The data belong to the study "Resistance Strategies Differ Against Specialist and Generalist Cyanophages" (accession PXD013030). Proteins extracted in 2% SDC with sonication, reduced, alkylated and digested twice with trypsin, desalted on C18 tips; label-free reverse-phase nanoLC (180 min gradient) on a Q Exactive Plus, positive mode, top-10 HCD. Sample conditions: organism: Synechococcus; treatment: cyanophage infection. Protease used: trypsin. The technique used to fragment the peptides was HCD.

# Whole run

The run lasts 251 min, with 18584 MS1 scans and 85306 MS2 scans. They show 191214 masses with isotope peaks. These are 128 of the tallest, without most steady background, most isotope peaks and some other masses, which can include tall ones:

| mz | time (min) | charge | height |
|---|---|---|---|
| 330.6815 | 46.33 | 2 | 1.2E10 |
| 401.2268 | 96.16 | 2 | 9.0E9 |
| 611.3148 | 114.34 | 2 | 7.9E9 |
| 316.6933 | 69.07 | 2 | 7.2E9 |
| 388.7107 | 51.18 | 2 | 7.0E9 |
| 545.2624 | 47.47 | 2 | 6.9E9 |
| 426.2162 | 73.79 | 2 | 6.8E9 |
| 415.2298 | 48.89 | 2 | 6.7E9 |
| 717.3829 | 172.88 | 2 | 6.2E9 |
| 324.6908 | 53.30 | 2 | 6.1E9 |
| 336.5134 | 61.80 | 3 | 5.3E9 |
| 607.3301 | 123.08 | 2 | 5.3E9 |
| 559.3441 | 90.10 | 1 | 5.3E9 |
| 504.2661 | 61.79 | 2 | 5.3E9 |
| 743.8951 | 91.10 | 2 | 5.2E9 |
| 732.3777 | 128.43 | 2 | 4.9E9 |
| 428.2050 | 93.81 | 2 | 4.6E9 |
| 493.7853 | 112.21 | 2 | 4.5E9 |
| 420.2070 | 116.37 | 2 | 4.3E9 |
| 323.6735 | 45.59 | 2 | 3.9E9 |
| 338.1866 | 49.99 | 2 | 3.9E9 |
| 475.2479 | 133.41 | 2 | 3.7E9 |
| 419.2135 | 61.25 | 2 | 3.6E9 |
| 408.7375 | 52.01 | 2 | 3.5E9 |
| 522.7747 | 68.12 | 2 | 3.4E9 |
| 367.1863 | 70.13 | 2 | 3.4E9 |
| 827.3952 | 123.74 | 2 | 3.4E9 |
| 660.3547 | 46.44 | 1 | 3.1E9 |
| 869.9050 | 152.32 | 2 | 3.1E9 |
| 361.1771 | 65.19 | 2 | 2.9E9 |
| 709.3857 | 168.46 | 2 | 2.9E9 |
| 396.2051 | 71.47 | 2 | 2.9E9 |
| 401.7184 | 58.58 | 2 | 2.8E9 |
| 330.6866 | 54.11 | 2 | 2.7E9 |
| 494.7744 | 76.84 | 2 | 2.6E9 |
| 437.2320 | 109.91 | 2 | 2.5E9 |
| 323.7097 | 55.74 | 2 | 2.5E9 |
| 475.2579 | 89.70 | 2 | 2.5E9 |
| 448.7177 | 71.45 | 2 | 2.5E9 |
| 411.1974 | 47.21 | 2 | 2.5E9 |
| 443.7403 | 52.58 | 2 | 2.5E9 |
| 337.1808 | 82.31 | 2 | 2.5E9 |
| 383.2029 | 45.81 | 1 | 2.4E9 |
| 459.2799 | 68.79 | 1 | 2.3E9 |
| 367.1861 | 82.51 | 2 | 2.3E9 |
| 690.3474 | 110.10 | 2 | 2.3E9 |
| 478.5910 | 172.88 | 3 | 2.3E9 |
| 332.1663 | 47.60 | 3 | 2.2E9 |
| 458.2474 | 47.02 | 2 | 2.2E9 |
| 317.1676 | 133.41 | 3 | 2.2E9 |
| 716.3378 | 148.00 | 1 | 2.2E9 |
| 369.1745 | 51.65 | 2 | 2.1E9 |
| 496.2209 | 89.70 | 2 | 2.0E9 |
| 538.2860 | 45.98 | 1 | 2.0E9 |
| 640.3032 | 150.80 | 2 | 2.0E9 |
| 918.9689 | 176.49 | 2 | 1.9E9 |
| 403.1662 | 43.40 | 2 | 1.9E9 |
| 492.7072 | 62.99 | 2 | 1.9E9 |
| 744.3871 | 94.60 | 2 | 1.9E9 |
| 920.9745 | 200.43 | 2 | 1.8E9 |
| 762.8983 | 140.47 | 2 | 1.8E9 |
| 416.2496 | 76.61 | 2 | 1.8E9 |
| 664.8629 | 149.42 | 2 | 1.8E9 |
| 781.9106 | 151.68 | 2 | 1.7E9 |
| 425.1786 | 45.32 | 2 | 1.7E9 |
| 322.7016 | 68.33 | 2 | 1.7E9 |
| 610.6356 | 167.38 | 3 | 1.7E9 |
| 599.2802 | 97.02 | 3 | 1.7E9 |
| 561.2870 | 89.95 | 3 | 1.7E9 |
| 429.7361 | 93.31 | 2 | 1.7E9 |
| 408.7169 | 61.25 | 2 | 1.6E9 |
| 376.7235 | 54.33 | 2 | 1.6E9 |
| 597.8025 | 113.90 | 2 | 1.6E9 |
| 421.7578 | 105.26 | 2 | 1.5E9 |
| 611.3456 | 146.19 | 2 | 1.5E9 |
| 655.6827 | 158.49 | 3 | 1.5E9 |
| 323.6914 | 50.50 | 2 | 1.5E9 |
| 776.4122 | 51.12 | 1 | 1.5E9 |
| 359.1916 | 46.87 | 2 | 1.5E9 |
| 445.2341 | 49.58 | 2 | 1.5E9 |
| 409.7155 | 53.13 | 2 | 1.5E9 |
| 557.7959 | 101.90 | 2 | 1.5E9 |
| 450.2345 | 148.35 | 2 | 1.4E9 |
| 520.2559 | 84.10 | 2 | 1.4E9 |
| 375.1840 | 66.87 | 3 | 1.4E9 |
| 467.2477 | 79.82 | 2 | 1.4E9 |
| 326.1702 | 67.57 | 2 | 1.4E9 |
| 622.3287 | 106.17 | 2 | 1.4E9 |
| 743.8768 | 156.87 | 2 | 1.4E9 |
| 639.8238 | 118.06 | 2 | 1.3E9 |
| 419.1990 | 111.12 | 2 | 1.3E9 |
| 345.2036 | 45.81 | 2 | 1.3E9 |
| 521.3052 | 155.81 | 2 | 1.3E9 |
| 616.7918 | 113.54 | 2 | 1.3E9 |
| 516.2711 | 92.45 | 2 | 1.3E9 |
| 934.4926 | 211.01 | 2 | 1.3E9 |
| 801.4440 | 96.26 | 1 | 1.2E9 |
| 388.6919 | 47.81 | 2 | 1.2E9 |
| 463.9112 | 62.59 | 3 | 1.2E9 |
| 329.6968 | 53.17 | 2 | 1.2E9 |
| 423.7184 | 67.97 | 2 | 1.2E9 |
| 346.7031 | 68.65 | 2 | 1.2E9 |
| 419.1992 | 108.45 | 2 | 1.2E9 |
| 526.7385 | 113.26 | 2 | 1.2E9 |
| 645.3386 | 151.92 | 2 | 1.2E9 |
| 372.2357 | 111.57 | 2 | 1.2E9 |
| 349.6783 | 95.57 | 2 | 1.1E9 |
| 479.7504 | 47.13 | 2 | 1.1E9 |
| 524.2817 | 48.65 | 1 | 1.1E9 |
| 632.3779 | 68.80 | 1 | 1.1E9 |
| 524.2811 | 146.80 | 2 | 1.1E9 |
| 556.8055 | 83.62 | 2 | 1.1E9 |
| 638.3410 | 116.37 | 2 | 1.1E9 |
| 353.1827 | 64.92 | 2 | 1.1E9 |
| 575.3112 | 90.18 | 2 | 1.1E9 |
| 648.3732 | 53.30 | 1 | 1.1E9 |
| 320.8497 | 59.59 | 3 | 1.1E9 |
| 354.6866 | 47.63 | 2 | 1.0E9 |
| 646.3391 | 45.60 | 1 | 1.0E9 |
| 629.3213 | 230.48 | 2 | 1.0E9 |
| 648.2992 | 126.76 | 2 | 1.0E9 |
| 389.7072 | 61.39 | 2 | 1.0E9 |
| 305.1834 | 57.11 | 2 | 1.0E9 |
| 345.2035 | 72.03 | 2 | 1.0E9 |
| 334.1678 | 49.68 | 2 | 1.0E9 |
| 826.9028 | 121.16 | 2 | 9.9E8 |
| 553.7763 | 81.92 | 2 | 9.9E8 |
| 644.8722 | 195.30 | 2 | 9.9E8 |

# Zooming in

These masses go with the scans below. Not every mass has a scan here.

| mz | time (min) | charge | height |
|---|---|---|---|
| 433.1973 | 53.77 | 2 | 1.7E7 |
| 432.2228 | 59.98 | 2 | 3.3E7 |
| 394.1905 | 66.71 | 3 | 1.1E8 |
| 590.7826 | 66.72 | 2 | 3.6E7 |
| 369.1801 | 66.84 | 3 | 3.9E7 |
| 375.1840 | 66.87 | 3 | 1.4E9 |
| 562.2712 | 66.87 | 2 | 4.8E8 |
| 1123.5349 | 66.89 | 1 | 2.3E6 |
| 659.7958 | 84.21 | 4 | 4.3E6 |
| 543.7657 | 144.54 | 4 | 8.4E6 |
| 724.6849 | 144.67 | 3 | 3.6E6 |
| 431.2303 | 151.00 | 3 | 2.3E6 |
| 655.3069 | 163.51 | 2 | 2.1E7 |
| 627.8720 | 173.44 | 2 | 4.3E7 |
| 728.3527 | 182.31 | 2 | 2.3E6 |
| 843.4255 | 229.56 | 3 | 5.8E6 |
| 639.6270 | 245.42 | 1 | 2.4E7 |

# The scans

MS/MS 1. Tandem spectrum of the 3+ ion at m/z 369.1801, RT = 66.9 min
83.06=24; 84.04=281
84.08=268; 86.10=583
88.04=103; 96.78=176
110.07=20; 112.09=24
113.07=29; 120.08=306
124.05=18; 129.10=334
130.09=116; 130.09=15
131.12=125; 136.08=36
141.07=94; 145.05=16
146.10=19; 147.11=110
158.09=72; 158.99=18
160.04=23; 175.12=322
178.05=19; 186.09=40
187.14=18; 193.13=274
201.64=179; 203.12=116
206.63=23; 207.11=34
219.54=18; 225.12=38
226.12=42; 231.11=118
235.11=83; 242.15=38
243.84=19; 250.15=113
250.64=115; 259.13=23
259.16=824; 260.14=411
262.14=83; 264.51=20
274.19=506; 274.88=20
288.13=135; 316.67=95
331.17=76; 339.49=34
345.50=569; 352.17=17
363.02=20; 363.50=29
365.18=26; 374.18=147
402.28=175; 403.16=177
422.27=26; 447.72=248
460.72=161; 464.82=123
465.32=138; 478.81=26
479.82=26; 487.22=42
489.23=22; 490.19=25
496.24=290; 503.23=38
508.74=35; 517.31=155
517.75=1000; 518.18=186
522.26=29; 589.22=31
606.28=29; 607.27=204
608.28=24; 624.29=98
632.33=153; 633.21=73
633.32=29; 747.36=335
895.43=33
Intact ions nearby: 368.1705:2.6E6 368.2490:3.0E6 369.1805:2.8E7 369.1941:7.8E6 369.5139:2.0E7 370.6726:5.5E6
Interpreted peaks: 84.08 = K-NH3 immonium; 88.04 = D immonium; 112.09 = R-NH3 immonium; 113.07 = int GT[-18.0106]-CO; 120.08 = F immonium; 141.07 = int GT[-18.0106]; 158.09 = y1-NH3; 175.12 = y1; 193.13 = y3-NH3(2+); 201.64 = y3(2+); 203.12 = int T[-18.0106]F-CO; 231.11 = int T[-18.0106]F; 250.15 = y4-H2O(2+); 250.64 = y4-NH3(2+); 259.16 = y4(2+); 274.19 = y2; 288.13 = int GT[-18.0106]F; 316.67 = y5(2+); 345.50 = y9(3+); 363.50 = parent-NH3(3+); 365.18 = y6-H2O(2+); 374.18 = y6(2+); 402.28 = y3; 403.16 = int GT[-18.0106]FD; 447.72 = y7(2+); 489.23 = y8(2+); 508.74 = y9-H2O(2+); 517.31 = y4; 517.75 = y9(2+); 589.22 = b6; 632.33 = y5; 747.36 = y6
Shortlist:
  AGT[-18.0106]FDDDKVR | high

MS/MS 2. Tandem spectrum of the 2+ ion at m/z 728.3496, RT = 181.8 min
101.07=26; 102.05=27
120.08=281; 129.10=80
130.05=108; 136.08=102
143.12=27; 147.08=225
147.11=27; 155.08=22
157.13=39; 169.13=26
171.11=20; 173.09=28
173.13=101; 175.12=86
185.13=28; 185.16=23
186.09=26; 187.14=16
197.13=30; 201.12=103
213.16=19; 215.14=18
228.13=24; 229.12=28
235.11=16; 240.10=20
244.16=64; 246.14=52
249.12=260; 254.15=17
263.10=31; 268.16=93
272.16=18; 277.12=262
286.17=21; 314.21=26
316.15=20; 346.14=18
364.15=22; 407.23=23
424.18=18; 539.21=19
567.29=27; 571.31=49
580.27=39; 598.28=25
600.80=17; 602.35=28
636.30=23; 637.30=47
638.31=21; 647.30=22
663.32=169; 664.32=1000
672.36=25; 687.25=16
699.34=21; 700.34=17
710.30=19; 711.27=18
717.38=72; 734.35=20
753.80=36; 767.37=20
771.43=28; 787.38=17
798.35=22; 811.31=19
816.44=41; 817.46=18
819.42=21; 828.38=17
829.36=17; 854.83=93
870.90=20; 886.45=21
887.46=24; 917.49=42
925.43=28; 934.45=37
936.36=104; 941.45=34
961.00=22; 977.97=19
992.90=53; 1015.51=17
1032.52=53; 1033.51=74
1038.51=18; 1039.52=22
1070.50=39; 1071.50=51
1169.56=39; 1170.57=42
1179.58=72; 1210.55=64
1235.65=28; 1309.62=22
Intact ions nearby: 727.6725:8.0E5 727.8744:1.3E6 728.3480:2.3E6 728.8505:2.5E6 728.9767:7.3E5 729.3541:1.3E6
Interpreted peaks: 101.07 = Q immonium; 102.05 = E immonium; 120.08 = F immonium; 130.05 = y1-NH3; 147.08 = y1; 228.13 = y2-H2O; 229.12 = y2-NH3; 246.14 = y2; 249.12 = a2; 277.12 = b2; 316.15 = int DTV; 346.14 = int FDT-H2O; 364.15 = int FDT; 424.18 = b3; 539.21 = b4; 602.35 = y5; 717.38 = y6; 816.44 = y7; 917.49 = y8; 1032.52 = y9; 1179.58 = y10; 1210.55 = b10; 1309.62 = b11
Shortlist:
  FEFDTVDKLDVQ | very high

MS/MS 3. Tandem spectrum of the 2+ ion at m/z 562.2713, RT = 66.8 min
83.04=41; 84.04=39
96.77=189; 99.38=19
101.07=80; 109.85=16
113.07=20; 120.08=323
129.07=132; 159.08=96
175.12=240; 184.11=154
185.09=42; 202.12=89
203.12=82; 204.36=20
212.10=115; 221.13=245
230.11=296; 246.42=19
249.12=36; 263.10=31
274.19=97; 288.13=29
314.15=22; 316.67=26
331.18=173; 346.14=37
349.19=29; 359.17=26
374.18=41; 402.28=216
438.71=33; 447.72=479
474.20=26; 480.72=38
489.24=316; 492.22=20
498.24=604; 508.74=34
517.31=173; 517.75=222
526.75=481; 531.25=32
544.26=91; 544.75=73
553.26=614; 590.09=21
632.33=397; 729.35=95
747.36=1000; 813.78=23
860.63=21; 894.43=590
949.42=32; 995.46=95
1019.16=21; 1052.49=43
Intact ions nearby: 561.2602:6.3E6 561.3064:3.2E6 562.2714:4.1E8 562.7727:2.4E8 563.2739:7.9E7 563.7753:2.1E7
Compared with scan 1, the neutral mass is about 18.01 Da heavier. Shared peaks include scan 1's y2, y3, y4, y5, y5(2+), y6, y6(2+) and y7(2+). Moved by the same mass, divided by the ion's charge: that scan's y8(2+) to 498.24, y9(2+) to 526.75.
Interpreted peaks: 101.07 = a2; 120.08 = F immonium; 129.07 = b2; 159.08 = int GT; 175.12 = y1; 202.12 = a3; 212.10 = b3-H2O; 221.13 = int TF-CO; 230.11 = b3; 249.12 = int TF; 263.10 = int FD; 274.19 = y2; 316.67 = y5(2+); 359.17 = b4-H2O; 374.18 = y6(2+); 402.28 = y3; 438.71 = y7-H2O(2+); 447.72 = y7(2+); 474.20 = b5-H2O; 489.24 = y8-H2O(2+); 498.24 = y8(2+); 517.31 = y4; 517.75 = y9-H2O(2+); 526.75 = y9(2+); 553.26 = parent-H2O(2+); 632.33 = y5; 729.35 = y6-H2O; 747.36 = y6; 894.43 = y7; 949.42 = b9; 1052.49 = y9
Shortlist:
  AGTFDDDKVR | very high

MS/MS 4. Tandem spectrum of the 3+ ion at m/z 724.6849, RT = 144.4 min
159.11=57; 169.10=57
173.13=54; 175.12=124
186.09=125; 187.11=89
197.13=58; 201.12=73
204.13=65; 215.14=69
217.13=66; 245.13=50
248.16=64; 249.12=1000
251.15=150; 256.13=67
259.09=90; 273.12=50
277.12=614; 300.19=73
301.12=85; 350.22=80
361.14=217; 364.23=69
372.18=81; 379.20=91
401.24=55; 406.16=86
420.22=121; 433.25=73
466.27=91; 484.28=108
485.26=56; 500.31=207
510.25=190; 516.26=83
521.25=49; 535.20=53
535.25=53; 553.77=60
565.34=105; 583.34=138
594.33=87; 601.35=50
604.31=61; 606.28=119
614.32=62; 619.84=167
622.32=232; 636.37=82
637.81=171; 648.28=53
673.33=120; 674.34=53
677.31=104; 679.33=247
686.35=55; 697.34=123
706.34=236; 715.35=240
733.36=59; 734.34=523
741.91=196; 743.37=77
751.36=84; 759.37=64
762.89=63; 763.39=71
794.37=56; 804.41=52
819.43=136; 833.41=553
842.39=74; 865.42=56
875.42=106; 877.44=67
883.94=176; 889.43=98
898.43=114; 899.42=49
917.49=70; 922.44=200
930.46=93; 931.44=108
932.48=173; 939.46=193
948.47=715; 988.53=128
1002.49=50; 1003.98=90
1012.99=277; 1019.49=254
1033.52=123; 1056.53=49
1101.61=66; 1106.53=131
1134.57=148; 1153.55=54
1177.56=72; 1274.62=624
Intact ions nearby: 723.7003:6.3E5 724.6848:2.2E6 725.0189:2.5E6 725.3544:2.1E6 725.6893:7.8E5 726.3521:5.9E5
Interpreted peaks: 159.11 = int SV-CO; 169.10 = int PA; 187.11 = int SV; 248.16 = y2; 249.12 = a2; 251.15 = int LH; 256.13 = int PAS; 259.09 = int EE; 277.12 = b2; 364.23 = int ILH; 372.18 = int EEI; 379.20 = y3; 406.16 = b3; 485.26 = int EEIL; 510.25 = y9(2+); 516.26 = y4; 535.20 = b4; 553.77 = y10(2+); 637.81 = y12(2+); 648.28 = b5; 679.33 = y5; 697.34 = y13-H2O(2+); 706.34 = y13(2+); 743.37 = b6-H2O; 762.89 = y14(2+); 763.39 = y14(2+) iso1; 819.43 = y15(2+); 865.42 = y7; 875.42 = y16-NH3(2+); 883.94 = y16(2+); 898.43 = b7; 922.44 = y8; 939.46 = y17-H2O(2+); 948.47 = y17(2+); 1003.98 = y18-H2O(2+); 1012.99 = y18(2+); 1019.49 = y9; 1106.53 = y10; 1153.55 = b10; 1177.56 = y11; 1274.62 = y12
Shortlist:
  FEEEILHPASPGSVYHMTK | very high

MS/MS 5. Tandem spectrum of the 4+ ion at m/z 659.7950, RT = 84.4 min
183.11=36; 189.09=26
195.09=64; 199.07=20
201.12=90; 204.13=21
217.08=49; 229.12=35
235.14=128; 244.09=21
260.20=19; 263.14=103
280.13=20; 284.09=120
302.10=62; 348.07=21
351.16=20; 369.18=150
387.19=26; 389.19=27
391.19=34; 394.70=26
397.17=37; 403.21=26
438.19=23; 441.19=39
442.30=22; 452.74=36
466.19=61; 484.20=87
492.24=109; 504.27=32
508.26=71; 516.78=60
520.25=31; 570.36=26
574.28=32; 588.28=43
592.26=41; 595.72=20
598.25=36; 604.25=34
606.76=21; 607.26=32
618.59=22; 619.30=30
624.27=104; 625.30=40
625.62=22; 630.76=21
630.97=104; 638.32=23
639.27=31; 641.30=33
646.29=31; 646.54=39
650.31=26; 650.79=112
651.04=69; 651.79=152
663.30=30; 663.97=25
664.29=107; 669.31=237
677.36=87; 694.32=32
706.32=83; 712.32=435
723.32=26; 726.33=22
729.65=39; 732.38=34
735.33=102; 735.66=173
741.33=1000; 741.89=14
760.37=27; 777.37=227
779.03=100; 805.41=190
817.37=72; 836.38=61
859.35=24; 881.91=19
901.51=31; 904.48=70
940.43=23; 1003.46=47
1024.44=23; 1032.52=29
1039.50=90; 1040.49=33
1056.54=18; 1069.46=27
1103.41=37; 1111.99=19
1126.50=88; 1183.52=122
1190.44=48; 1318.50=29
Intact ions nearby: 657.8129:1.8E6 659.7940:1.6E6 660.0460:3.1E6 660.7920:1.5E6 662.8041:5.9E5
Interpreted peaks: 183.11 = int LS-H2O; 189.09 = int SE-CO; 199.07 = int SE-H2O; 201.12 = int LS; 217.08 = int SE; 229.12 = int DL; 244.09 = int DQ; 284.09 = b3-H2O; 302.10 = b3; 391.19 = y3; 394.70 = y6-NH3(2+); 397.17 = b4-H2O; 403.21 = y6(2+); 452.74 = y7(2+); 484.20 = b5-H2O; 492.24 = y4; 508.26 = y8-NH3(2+); 516.78 = y8(2+); 574.28 = y9(2+); 588.28 = y14(3+); 630.97 = y15(3+); 638.32 = y10(2+); 669.31 = y16(3+); 677.36 = y5; 694.32 = y11-NH3(2+); 712.32 = y17(3+); 741.33 = y18(3+); 779.03 = y19(3+); 805.41 = y6; 817.37 = y20(3+); 836.38 = y21(3+); 881.91 = y14(2+); 904.48 = y7; 1003.46 = y16(2+)
Shortlist:
  EGDLSEDQSRDEQDQVQK[+57.0215]TTDR | high

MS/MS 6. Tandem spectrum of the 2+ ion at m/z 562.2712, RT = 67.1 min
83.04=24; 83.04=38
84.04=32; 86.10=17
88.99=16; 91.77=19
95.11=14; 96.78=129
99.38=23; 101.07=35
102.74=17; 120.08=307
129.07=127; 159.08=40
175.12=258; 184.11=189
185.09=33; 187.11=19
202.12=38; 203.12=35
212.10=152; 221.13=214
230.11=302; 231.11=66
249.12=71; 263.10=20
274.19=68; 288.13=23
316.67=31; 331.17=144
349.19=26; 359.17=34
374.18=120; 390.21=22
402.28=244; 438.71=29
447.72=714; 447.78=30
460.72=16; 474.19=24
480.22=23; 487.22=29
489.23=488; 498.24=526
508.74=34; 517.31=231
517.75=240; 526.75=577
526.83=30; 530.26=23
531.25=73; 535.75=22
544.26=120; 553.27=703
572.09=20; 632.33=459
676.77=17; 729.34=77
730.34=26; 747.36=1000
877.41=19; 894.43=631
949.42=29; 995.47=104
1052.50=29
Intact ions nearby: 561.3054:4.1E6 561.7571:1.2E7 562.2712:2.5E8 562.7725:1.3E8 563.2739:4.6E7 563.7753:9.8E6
Same precursor as scan 3 and at about the same time. Recurring here: scan 3's y5(2+), y6, y6(2+), y7, y7(2+), y8(2+), y9 and y9(2+).
Interpreted peaks: 101.07 = a2; 120.08 = F immonium; 129.07 = b2; 159.08 = int GT; 175.12 = y1; 202.12 = a3; 212.10 = b3-H2O; 221.13 = int TF-CO; 230.11 = b3; 231.11 = int TF-H2O; 249.12 = int TF; 263.10 = int FD; 274.19 = y2; 316.67 = y5(2+); 359.17 = b4-H2O; 374.18 = y6(2+); 402.28 = y3; 438.71 = y7-H2O(2+); 447.72 = y7(2+); 474.19 = b5-H2O; 489.23 = y8-H2O(2+); 498.24 = y8(2+); 517.31 = y4; 517.75 = y9-H2O(2+); 526.75 = y9(2+); 553.27 = parent-H2O(2+); 632.33 = y5; 729.34 = y6-H2O; 730.34 = y6-NH3; 747.36 = y6; 877.41 = y7-NH3; 894.43 = y7; 949.42 = b9; 995.47 = y8; 1052.50 = y9
Shortlist:
  AGTFDDDKVR | very high

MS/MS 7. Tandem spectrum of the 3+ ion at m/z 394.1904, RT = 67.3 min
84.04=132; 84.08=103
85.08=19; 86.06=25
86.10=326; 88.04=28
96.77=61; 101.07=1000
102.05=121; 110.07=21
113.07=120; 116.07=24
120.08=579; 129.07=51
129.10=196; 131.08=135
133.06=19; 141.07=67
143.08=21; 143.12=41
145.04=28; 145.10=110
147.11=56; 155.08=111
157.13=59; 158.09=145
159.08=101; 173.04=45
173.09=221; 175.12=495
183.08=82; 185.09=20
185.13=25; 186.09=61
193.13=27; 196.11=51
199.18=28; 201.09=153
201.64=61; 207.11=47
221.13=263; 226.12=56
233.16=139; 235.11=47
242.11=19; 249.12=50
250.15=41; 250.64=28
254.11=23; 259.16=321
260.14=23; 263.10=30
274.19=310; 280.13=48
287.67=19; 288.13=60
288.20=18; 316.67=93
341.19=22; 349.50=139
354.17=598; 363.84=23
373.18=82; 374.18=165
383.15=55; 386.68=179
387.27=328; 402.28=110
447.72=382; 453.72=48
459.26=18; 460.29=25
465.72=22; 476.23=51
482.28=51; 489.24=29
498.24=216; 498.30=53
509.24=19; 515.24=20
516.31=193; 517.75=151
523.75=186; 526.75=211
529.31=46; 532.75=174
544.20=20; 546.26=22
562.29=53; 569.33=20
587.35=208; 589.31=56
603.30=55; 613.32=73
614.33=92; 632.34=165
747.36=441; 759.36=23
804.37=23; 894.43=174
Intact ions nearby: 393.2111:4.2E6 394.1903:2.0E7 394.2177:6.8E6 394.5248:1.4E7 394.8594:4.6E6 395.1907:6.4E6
Interpreted peaks: none
Shortlist: no confident match

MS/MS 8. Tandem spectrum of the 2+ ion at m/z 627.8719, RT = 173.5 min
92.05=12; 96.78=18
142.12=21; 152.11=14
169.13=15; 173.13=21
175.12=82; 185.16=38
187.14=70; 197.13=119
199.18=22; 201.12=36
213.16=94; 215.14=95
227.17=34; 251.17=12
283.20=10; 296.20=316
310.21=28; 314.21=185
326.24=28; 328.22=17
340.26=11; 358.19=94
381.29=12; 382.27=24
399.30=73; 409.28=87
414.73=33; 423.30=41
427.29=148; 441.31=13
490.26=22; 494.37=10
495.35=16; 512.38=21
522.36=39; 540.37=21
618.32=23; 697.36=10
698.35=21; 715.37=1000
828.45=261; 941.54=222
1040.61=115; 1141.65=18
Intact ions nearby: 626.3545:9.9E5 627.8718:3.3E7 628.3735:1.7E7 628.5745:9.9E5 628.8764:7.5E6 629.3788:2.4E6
Interpreted peaks: 173.13 = int TV-CO; 175.12 = y1; 185.16 = int VL-CO; 187.14 = a2; 197.13 = b2-H2O; 199.18 = int LL-CO; 201.12 = int TV; 213.16 = int VL; 215.14 = b2; 227.17 = int LL; 296.20 = b3-H2O; 314.21 = b3; 326.24 = int VLL; 358.19 = y6(2+); 399.30 = a4; 409.28 = b4-H2O; 414.73 = y7(2+); 423.30 = int VLLP; 427.29 = b4; 490.26 = y4; 512.38 = a5; 522.36 = b5-H2O; 540.37 = b5; 618.32 = y5; 697.36 = y6-H2O; 698.35 = y6-NH3; 715.37 = y6; 828.45 = y7; 941.54 = y8; 1040.61 = y9; 1141.65 = y10
Shortlist:
  LTVLLPQSLDR | very high

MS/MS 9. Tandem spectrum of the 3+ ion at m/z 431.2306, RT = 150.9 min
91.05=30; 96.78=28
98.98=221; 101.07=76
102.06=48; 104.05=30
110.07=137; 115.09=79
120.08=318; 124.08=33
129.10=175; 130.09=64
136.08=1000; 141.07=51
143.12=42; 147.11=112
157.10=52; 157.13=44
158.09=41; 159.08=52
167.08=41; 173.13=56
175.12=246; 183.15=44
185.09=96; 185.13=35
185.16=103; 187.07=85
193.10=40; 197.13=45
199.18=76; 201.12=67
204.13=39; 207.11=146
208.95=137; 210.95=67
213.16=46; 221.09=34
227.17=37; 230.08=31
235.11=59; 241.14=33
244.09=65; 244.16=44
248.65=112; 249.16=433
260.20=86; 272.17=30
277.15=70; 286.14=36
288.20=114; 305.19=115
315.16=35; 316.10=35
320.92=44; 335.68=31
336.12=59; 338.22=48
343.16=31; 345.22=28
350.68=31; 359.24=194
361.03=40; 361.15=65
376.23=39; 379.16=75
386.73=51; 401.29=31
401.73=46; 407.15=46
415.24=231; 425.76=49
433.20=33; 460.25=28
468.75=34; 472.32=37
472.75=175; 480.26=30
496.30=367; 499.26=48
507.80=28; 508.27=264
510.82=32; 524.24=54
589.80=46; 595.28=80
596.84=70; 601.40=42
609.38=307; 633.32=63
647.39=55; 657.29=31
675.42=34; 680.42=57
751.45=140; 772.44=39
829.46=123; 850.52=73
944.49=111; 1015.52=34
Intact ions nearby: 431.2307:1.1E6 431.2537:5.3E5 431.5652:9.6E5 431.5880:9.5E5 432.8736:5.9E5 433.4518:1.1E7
Interpreted peaks: 110.07 = H immonium; 136.08 = Y immonium; 157.13 = int AL-CO; 158.09 = y1-NH3; 159.08 = int AD-CO; 175.12 = y1; 185.13 = int AL; 187.07 = int AD; 193.10 = int GY-CO; 207.11 = int YA-CO; 221.09 = int GY; 235.11 = int YA; 244.09 = int ADG; 248.65 = y4(2+); 249.16 = a2; 277.15 = b2; 288.20 = y2; 305.19 = y5(2+); 336.12 = int DGY; 359.24 = y3; 386.73 = y6(2+); 407.15 = int YADG; 415.24 = y7(2+); 472.75 = y8(2+); 496.30 = y4; 499.26 = y9-H2O(2+); 508.27 = y9(2+); 589.80 = y10(2+); 609.38 = y5; 772.44 = y6; 829.46 = y7; 944.49 = y8; 1015.52 = y9
Shortlist:
  LYADGYLHALR | very high

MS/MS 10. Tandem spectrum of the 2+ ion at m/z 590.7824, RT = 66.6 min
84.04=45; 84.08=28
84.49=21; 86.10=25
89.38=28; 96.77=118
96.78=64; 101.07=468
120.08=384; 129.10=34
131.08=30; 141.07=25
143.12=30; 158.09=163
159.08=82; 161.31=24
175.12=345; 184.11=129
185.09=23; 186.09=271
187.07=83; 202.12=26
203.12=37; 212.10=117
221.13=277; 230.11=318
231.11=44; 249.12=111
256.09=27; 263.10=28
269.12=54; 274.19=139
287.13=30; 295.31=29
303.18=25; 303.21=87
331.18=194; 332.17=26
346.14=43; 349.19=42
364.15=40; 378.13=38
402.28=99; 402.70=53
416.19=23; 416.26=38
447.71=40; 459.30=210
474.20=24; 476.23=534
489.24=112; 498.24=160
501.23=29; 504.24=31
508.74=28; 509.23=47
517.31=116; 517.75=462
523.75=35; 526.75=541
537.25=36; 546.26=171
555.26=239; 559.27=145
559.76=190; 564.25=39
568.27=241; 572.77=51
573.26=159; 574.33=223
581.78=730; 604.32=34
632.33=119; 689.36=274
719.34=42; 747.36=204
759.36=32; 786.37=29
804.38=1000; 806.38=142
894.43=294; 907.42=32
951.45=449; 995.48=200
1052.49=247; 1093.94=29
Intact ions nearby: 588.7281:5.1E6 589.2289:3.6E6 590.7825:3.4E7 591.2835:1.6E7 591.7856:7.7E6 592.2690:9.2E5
Compared with scan 3, this peptide measures about 57.02 Da heavier. The peaks in common include scan 3's b3, y1 and y2. Shifted by that mass, divided by the ion's charge: that scan's y3 to 459.30, y4 to 574.33, y5 to 689.36, y6 to 804.38, y6(2+) to 402.70.
Interpreted peaks: 101.07 = a2; 120.08 = F immonium; 131.08 = int GT-CO; 141.07 = int GT-H2O; 158.09 = y1-NH3; 159.08 = int GT; 175.12 = y1; 202.12 = a3; 212.10 = b3-H2O; 221.13 = int TF-CO; 230.11 = b3; 231.11 = int TF-H2O; 249.12 = int TF; 263.10 = int FD; 274.19 = y2; 346.14 = int TFD-H2O; 364.15 = int TFD; 378.13 = int FDD; 402.70 = y6(2+); 459.30 = y3; 474.20 = b5-H2O; 476.23 = y7(2+); 517.75 = y8-H2O(2+); 526.75 = y8(2+); 546.26 = y9-H2O(2+); 555.26 = y9(2+); 574.33 = y4; 581.78 = parent-H2O(2+); 689.36 = y5; 786.37 = y6-H2O; 804.38 = y6; 951.45 = y7; 1052.49 = y8
Shortlist:
  AGTFDDDK[+57.0215]VR | low
  AGTFDDD[+57.0215]KVR | very low
  AGTFDD[+57.0215]DKVR | very low
The site of the modification is ambiguous.

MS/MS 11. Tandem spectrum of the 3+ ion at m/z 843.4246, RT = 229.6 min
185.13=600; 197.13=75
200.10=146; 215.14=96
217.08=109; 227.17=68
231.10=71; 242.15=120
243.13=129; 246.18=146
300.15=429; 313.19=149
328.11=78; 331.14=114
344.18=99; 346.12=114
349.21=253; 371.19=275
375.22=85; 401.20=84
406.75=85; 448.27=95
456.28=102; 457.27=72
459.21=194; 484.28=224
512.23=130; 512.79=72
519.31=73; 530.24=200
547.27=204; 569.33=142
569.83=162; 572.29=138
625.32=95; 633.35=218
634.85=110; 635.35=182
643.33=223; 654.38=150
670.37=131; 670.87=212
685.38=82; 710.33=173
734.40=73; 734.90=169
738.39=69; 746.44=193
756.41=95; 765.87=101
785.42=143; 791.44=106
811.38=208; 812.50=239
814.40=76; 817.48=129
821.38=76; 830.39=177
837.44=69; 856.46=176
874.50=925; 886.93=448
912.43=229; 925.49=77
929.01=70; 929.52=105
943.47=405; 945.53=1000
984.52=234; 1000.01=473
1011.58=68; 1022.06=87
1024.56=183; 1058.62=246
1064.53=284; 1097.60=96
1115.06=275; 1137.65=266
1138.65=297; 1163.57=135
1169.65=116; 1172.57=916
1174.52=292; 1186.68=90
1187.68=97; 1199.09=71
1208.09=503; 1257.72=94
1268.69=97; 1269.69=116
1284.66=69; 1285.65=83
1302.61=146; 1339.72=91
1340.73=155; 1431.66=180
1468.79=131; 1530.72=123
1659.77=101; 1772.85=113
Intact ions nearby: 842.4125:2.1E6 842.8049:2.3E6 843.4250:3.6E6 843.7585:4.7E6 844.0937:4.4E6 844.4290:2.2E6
Interpreted peaks: 185.13 = b2; 215.14 = int EL-CO; 217.08 = int DT; 227.17 = int LI; 231.10 = int TE; 243.13 = int EL; 246.18 = y2; 300.15 = b3; 328.11 = int DTE-H2O; 344.18 = int TEL; 346.12 = int DTE; 375.22 = y3; 401.20 = b4; 459.21 = int DTEL; 512.23 = b5-H2O; 530.24 = b5; 547.27 = y5; 625.32 = b6-H2O; 643.33 = b6; 710.33 = y6; 738.39 = b7-H2O; 756.41 = b7; 765.87 = y13(2+); 811.38 = y7; 821.38 = y14-H2O(2+); 830.39 = y14(2+); 886.93 = y15(2+); 912.43 = y8; 943.47 = y16(2+); 1000.01 = y17(2+); 1064.53 = y18(2+); 1097.60 = b10; 1115.06 = y19(2+); 1163.57 = y20-H2O(2+); 1172.57 = y20(2+); 1174.52 = y10; 1199.09 = y21-H2O(2+); 1208.09 = y21(2+); 1302.61 = y11; 1431.66 = y12; 1530.72 = y13; 1659.77 = y14; 1772.85 = y15
Shortlist:
  LADTELILEVEKDFTTYGDEVK | very high
Further peaks fit a co-eluting peptide: AIGELPSKEVLMAQIAGAINAVTTK [z=3] - 242.15 = b3; 349.21 = y3; 371.19 = b4; 448.27 = y4; 484.28 = b5; 519.31 = y5; 633.35 = y6; 746.44 = y7; 817.48 = y8; 874.50 = y9; 925.49 = b9; 945.53 = y10; 1024.56 = b10; 1058.62 = y11; 1137.65 = b11; 1186.68 = y12; 1268.69 = b12; 1339.72 = b13

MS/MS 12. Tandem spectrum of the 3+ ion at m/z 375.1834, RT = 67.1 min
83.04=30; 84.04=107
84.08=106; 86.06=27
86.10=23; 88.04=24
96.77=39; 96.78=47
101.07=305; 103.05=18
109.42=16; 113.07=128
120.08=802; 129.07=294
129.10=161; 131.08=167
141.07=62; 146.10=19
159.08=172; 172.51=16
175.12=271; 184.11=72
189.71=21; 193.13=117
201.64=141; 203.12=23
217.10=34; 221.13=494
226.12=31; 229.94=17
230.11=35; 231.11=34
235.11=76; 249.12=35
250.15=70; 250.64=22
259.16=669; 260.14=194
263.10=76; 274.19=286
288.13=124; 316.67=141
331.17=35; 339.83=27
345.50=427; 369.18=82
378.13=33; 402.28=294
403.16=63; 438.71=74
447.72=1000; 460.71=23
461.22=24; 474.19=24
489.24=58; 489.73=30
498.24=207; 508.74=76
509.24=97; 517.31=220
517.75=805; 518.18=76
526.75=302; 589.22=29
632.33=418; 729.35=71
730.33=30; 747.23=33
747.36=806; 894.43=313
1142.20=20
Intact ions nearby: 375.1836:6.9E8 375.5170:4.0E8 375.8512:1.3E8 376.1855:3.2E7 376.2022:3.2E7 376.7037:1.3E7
The same neutral mass as scan 3, in a different charge state and at about the same time. Recurring here: that scan's y4, y5, y5(2+), y6, y7, y7(2+), y8(2+) and y9(2+).
Interpreted peaks: 84.08 = K-NH3 immonium; 88.04 = D immonium; 101.07 = a2; 120.08 = F immonium; 129.07 = b2; 131.08 = int GT-CO; 141.07 = int GT-H2O; 159.08 = int GT; 175.12 = y1; 193.13 = y3-NH3(2+); 201.64 = y3(2+); 221.13 = int TF-CO; 230.11 = b3; 231.11 = int TF-H2O; 235.11 = int FD-CO; 249.12 = int TF; 250.15 = y4-H2O(2+); 250.64 = y4-NH3(2+); 259.16 = y4(2+); 263.10 = int FD; 274.19 = y2; 316.67 = y5(2+); 369.18 = parent-H2O(3+); 378.13 = int FDD; 402.28 = y3; 438.71 = y7-H2O(2+); 447.72 = y7(2+); 474.19 = b5-H2O; 489.24 = y8-H2O(2+); 498.24 = y8(2+); 517.31 = y4; 517.75 = y9-H2O(2+); 526.75 = y9(2+); 589.22 = b6-H2O; 632.33 = y5; 729.35 = y6-H2O; 730.33 = y6-NH3; 747.36 = y6; 894.43 = y7
Shortlist:
  AGTFDDDKVR | very high

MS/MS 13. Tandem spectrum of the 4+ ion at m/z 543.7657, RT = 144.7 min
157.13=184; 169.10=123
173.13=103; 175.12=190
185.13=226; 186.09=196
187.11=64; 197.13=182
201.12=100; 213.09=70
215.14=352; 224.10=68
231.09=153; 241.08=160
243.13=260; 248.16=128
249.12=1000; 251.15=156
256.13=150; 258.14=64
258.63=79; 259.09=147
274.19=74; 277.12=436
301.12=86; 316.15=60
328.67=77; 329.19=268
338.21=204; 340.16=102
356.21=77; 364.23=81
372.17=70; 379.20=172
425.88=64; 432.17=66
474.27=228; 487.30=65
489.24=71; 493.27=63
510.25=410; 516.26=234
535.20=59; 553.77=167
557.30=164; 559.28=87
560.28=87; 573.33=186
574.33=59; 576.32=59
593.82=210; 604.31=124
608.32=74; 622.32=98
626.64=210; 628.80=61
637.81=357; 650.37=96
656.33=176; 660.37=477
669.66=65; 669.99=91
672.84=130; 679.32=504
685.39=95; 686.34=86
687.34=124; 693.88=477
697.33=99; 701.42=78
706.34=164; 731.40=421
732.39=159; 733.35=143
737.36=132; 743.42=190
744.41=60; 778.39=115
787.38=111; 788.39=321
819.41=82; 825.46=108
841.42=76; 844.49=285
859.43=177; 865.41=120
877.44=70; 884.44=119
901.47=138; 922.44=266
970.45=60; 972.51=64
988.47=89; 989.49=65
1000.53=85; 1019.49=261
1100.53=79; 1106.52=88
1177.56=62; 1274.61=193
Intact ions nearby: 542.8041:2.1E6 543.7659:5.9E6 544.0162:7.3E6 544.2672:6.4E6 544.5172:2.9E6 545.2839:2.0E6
The same neutral mass as scan 4, in a different charge state and at about the same time. The peaks in common include scan 4's y9(2+), y10, y10(2+), y11, y12, y12(2+), y13(2+) and y15(2+).
Interpreted peaks: 248.16 = y2; 249.12 = a2; 256.13 = int PAS; 258.63 = y4(2+); 277.12 = b2; 338.21 = int EIL-H2O; 340.16 = y5(2+); 356.21 = int EIL; 364.23 = int ILH; 372.17 = int EEI; 379.20 = y3; 432.17 = int YHM; 489.24 = b8-H2O(2+); 493.27 = int EILH; 510.25 = y9(2+); 516.26 = y4; 535.20 = b4; 553.77 = y10(2+); 628.80 = y12-H2O(2+); 637.81 = y12(2+); 679.32 = y5; 697.33 = y13-H2O(2+); 706.34 = y13(2+); 778.39 = y6; 819.41 = y15(2+); 865.41 = y7; 922.44 = y8; 1019.49 = y9; 1106.52 = y10; 1177.56 = y11; 1274.61 = y12
Shortlist:
  FEEEILHPASPGSVYHMTK | very high

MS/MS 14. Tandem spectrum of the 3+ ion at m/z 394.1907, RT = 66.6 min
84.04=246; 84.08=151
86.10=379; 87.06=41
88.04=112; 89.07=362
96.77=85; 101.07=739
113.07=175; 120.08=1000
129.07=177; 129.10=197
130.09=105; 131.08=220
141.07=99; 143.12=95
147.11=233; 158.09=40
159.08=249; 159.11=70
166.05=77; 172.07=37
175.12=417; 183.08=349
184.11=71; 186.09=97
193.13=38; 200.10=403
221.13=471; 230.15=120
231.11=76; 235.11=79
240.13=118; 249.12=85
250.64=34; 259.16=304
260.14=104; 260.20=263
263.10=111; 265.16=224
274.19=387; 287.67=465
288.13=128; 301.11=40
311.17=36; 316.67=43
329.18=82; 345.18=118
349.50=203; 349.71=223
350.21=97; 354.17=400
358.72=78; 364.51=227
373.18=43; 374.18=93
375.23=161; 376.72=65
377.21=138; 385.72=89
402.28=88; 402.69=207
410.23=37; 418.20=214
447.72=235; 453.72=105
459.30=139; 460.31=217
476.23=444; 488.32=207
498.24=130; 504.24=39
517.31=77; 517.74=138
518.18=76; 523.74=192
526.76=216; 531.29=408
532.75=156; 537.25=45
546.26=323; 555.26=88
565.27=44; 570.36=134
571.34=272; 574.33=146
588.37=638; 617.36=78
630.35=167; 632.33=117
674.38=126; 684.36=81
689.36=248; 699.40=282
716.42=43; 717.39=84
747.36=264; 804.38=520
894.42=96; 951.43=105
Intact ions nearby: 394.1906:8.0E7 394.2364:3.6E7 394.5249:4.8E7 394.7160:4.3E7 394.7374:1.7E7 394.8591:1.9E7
Compared with scan 12, the neutral mass is about 57.02 Da heavier. Recurring here: scan 12's b2, y1 and y2. Shifted by that mass, divided by the ion's charge: scan 12's y3 to 459.30, y3(2+) to 230.15, y4 to 574.33, y4(2+) to 287.67, y5 to 689.36.
Interpreted peaks: 88.04 = D immonium; 101.07 = a2; 120.08 = F immonium; 129.07 = b2; 158.09 = y1-NH3; 175.12 = y1; 230.15 = y3(2+); 274.19 = y2; 287.67 = y4(2+); 345.18 = y5(2+); 402.69 = y6(2+); 459.30 = y3; 476.23 = y7(2+); 517.74 = y8-H2O(2+); 526.76 = y8(2+); 546.26 = y9-H2O(2+); 555.26 = y9(2+); 574.33 = y4; 689.36 = y5; 804.38 = y6; 951.43 = y7
Shortlist:
  AGTFDDDK[+57.0215]VR | moderate

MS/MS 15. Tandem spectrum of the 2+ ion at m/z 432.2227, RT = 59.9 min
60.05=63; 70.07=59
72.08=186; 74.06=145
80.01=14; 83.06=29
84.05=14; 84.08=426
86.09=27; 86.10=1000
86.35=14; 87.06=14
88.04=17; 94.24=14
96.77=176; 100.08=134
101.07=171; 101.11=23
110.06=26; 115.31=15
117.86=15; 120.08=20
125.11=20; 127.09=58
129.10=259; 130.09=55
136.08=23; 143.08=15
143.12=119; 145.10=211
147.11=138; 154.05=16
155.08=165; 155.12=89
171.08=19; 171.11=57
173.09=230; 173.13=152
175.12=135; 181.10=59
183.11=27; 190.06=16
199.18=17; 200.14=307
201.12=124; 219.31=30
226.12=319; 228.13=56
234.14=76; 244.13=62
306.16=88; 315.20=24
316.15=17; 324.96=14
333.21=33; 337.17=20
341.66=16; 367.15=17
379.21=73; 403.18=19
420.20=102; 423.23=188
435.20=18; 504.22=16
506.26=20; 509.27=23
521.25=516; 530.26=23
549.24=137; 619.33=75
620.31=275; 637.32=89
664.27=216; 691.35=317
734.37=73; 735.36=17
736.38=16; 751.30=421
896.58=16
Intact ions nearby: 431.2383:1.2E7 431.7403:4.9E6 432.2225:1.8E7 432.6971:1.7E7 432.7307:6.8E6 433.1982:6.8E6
Interpreted peaks: 72.08 = V immonium; 74.06 = T immonium; 87.06 = N immonium; 145.10 = a2; 155.08 = b2-H2O; 173.09 = b2; 175.12 = y1; 226.12 = b3-H2O; 244.13 = b3; 337.17 = y6-H2O(2+); 403.18 = y3-NH3; 420.20 = y3; 423.23 = parent-H2O(2+); 504.22 = y4-NH3; 521.25 = y4; 620.31 = y5; 691.35 = y6
Shortlist:
  ATAVTMNR | high

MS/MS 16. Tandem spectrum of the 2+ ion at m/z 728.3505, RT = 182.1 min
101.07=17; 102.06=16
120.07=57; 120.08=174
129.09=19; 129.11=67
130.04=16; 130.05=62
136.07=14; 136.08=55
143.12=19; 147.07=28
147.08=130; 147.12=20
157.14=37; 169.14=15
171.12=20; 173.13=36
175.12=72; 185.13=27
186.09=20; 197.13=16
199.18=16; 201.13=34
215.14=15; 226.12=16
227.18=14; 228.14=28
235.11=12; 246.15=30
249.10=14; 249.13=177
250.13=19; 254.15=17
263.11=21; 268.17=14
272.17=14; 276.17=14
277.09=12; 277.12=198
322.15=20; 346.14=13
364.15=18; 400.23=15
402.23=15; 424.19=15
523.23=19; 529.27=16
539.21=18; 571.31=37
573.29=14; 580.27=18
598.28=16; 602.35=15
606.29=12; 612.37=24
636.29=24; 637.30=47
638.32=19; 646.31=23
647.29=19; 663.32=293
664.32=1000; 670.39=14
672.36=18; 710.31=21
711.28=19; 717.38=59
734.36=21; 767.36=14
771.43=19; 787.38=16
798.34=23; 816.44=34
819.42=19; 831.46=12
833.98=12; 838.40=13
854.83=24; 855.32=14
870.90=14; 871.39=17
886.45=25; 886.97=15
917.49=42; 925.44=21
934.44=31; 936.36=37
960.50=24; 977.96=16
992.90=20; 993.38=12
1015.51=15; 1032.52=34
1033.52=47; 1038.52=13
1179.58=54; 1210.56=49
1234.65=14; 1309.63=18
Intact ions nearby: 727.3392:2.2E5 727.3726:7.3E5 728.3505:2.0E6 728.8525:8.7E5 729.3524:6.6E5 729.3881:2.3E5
Same precursor as scan 2 and at about the same time. Shared peaks include that scan's b10, b11, y5, y6, y7, y8, y9 and y10.
Interpreted peaks: 277.12 = b2; 424.19 = b3; 539.21 = b4; 602.35 = y5; 646.31 = b11-H2O(2+); 717.38 = y6; 816.44 = y7; 917.49 = y8; 1032.52 = y9; 1179.58 = y10; 1210.56 = b10; 1309.63 = b11
Shortlist:
  FEFDTVDKLDVQ | very high

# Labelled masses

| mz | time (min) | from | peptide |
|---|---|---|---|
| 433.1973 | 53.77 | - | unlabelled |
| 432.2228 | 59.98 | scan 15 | ATAVTMNR |
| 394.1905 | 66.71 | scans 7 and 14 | AGTFDDDK[+57.0215]VR (uncertain) |
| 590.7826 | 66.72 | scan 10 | AGTFDDDK[+57.0215]VR (uncertain) |
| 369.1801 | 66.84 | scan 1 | AGT[-18.0106]FDDDKVR |
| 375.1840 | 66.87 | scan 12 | AGTFDDDKVR |
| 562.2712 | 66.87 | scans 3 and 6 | AGTFDDDKVR |
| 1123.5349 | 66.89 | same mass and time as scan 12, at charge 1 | AGTFDDDKVR |
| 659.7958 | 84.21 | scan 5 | EGDLSEDQSRDEQDQVQK[+57.0215]TTDR |
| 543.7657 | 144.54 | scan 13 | FEEEILHPASPGSVYHMTK |
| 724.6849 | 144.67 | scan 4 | FEEEILHPASPGSVYHMTK |
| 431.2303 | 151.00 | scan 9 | LYADGYLHALR |
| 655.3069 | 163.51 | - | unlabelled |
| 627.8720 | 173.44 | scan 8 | LTVLLPQSLDR |
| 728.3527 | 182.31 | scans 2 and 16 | FEFDTVDKLDVQ |
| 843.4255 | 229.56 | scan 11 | LADTELILEVEKDFTTYGDEVK |
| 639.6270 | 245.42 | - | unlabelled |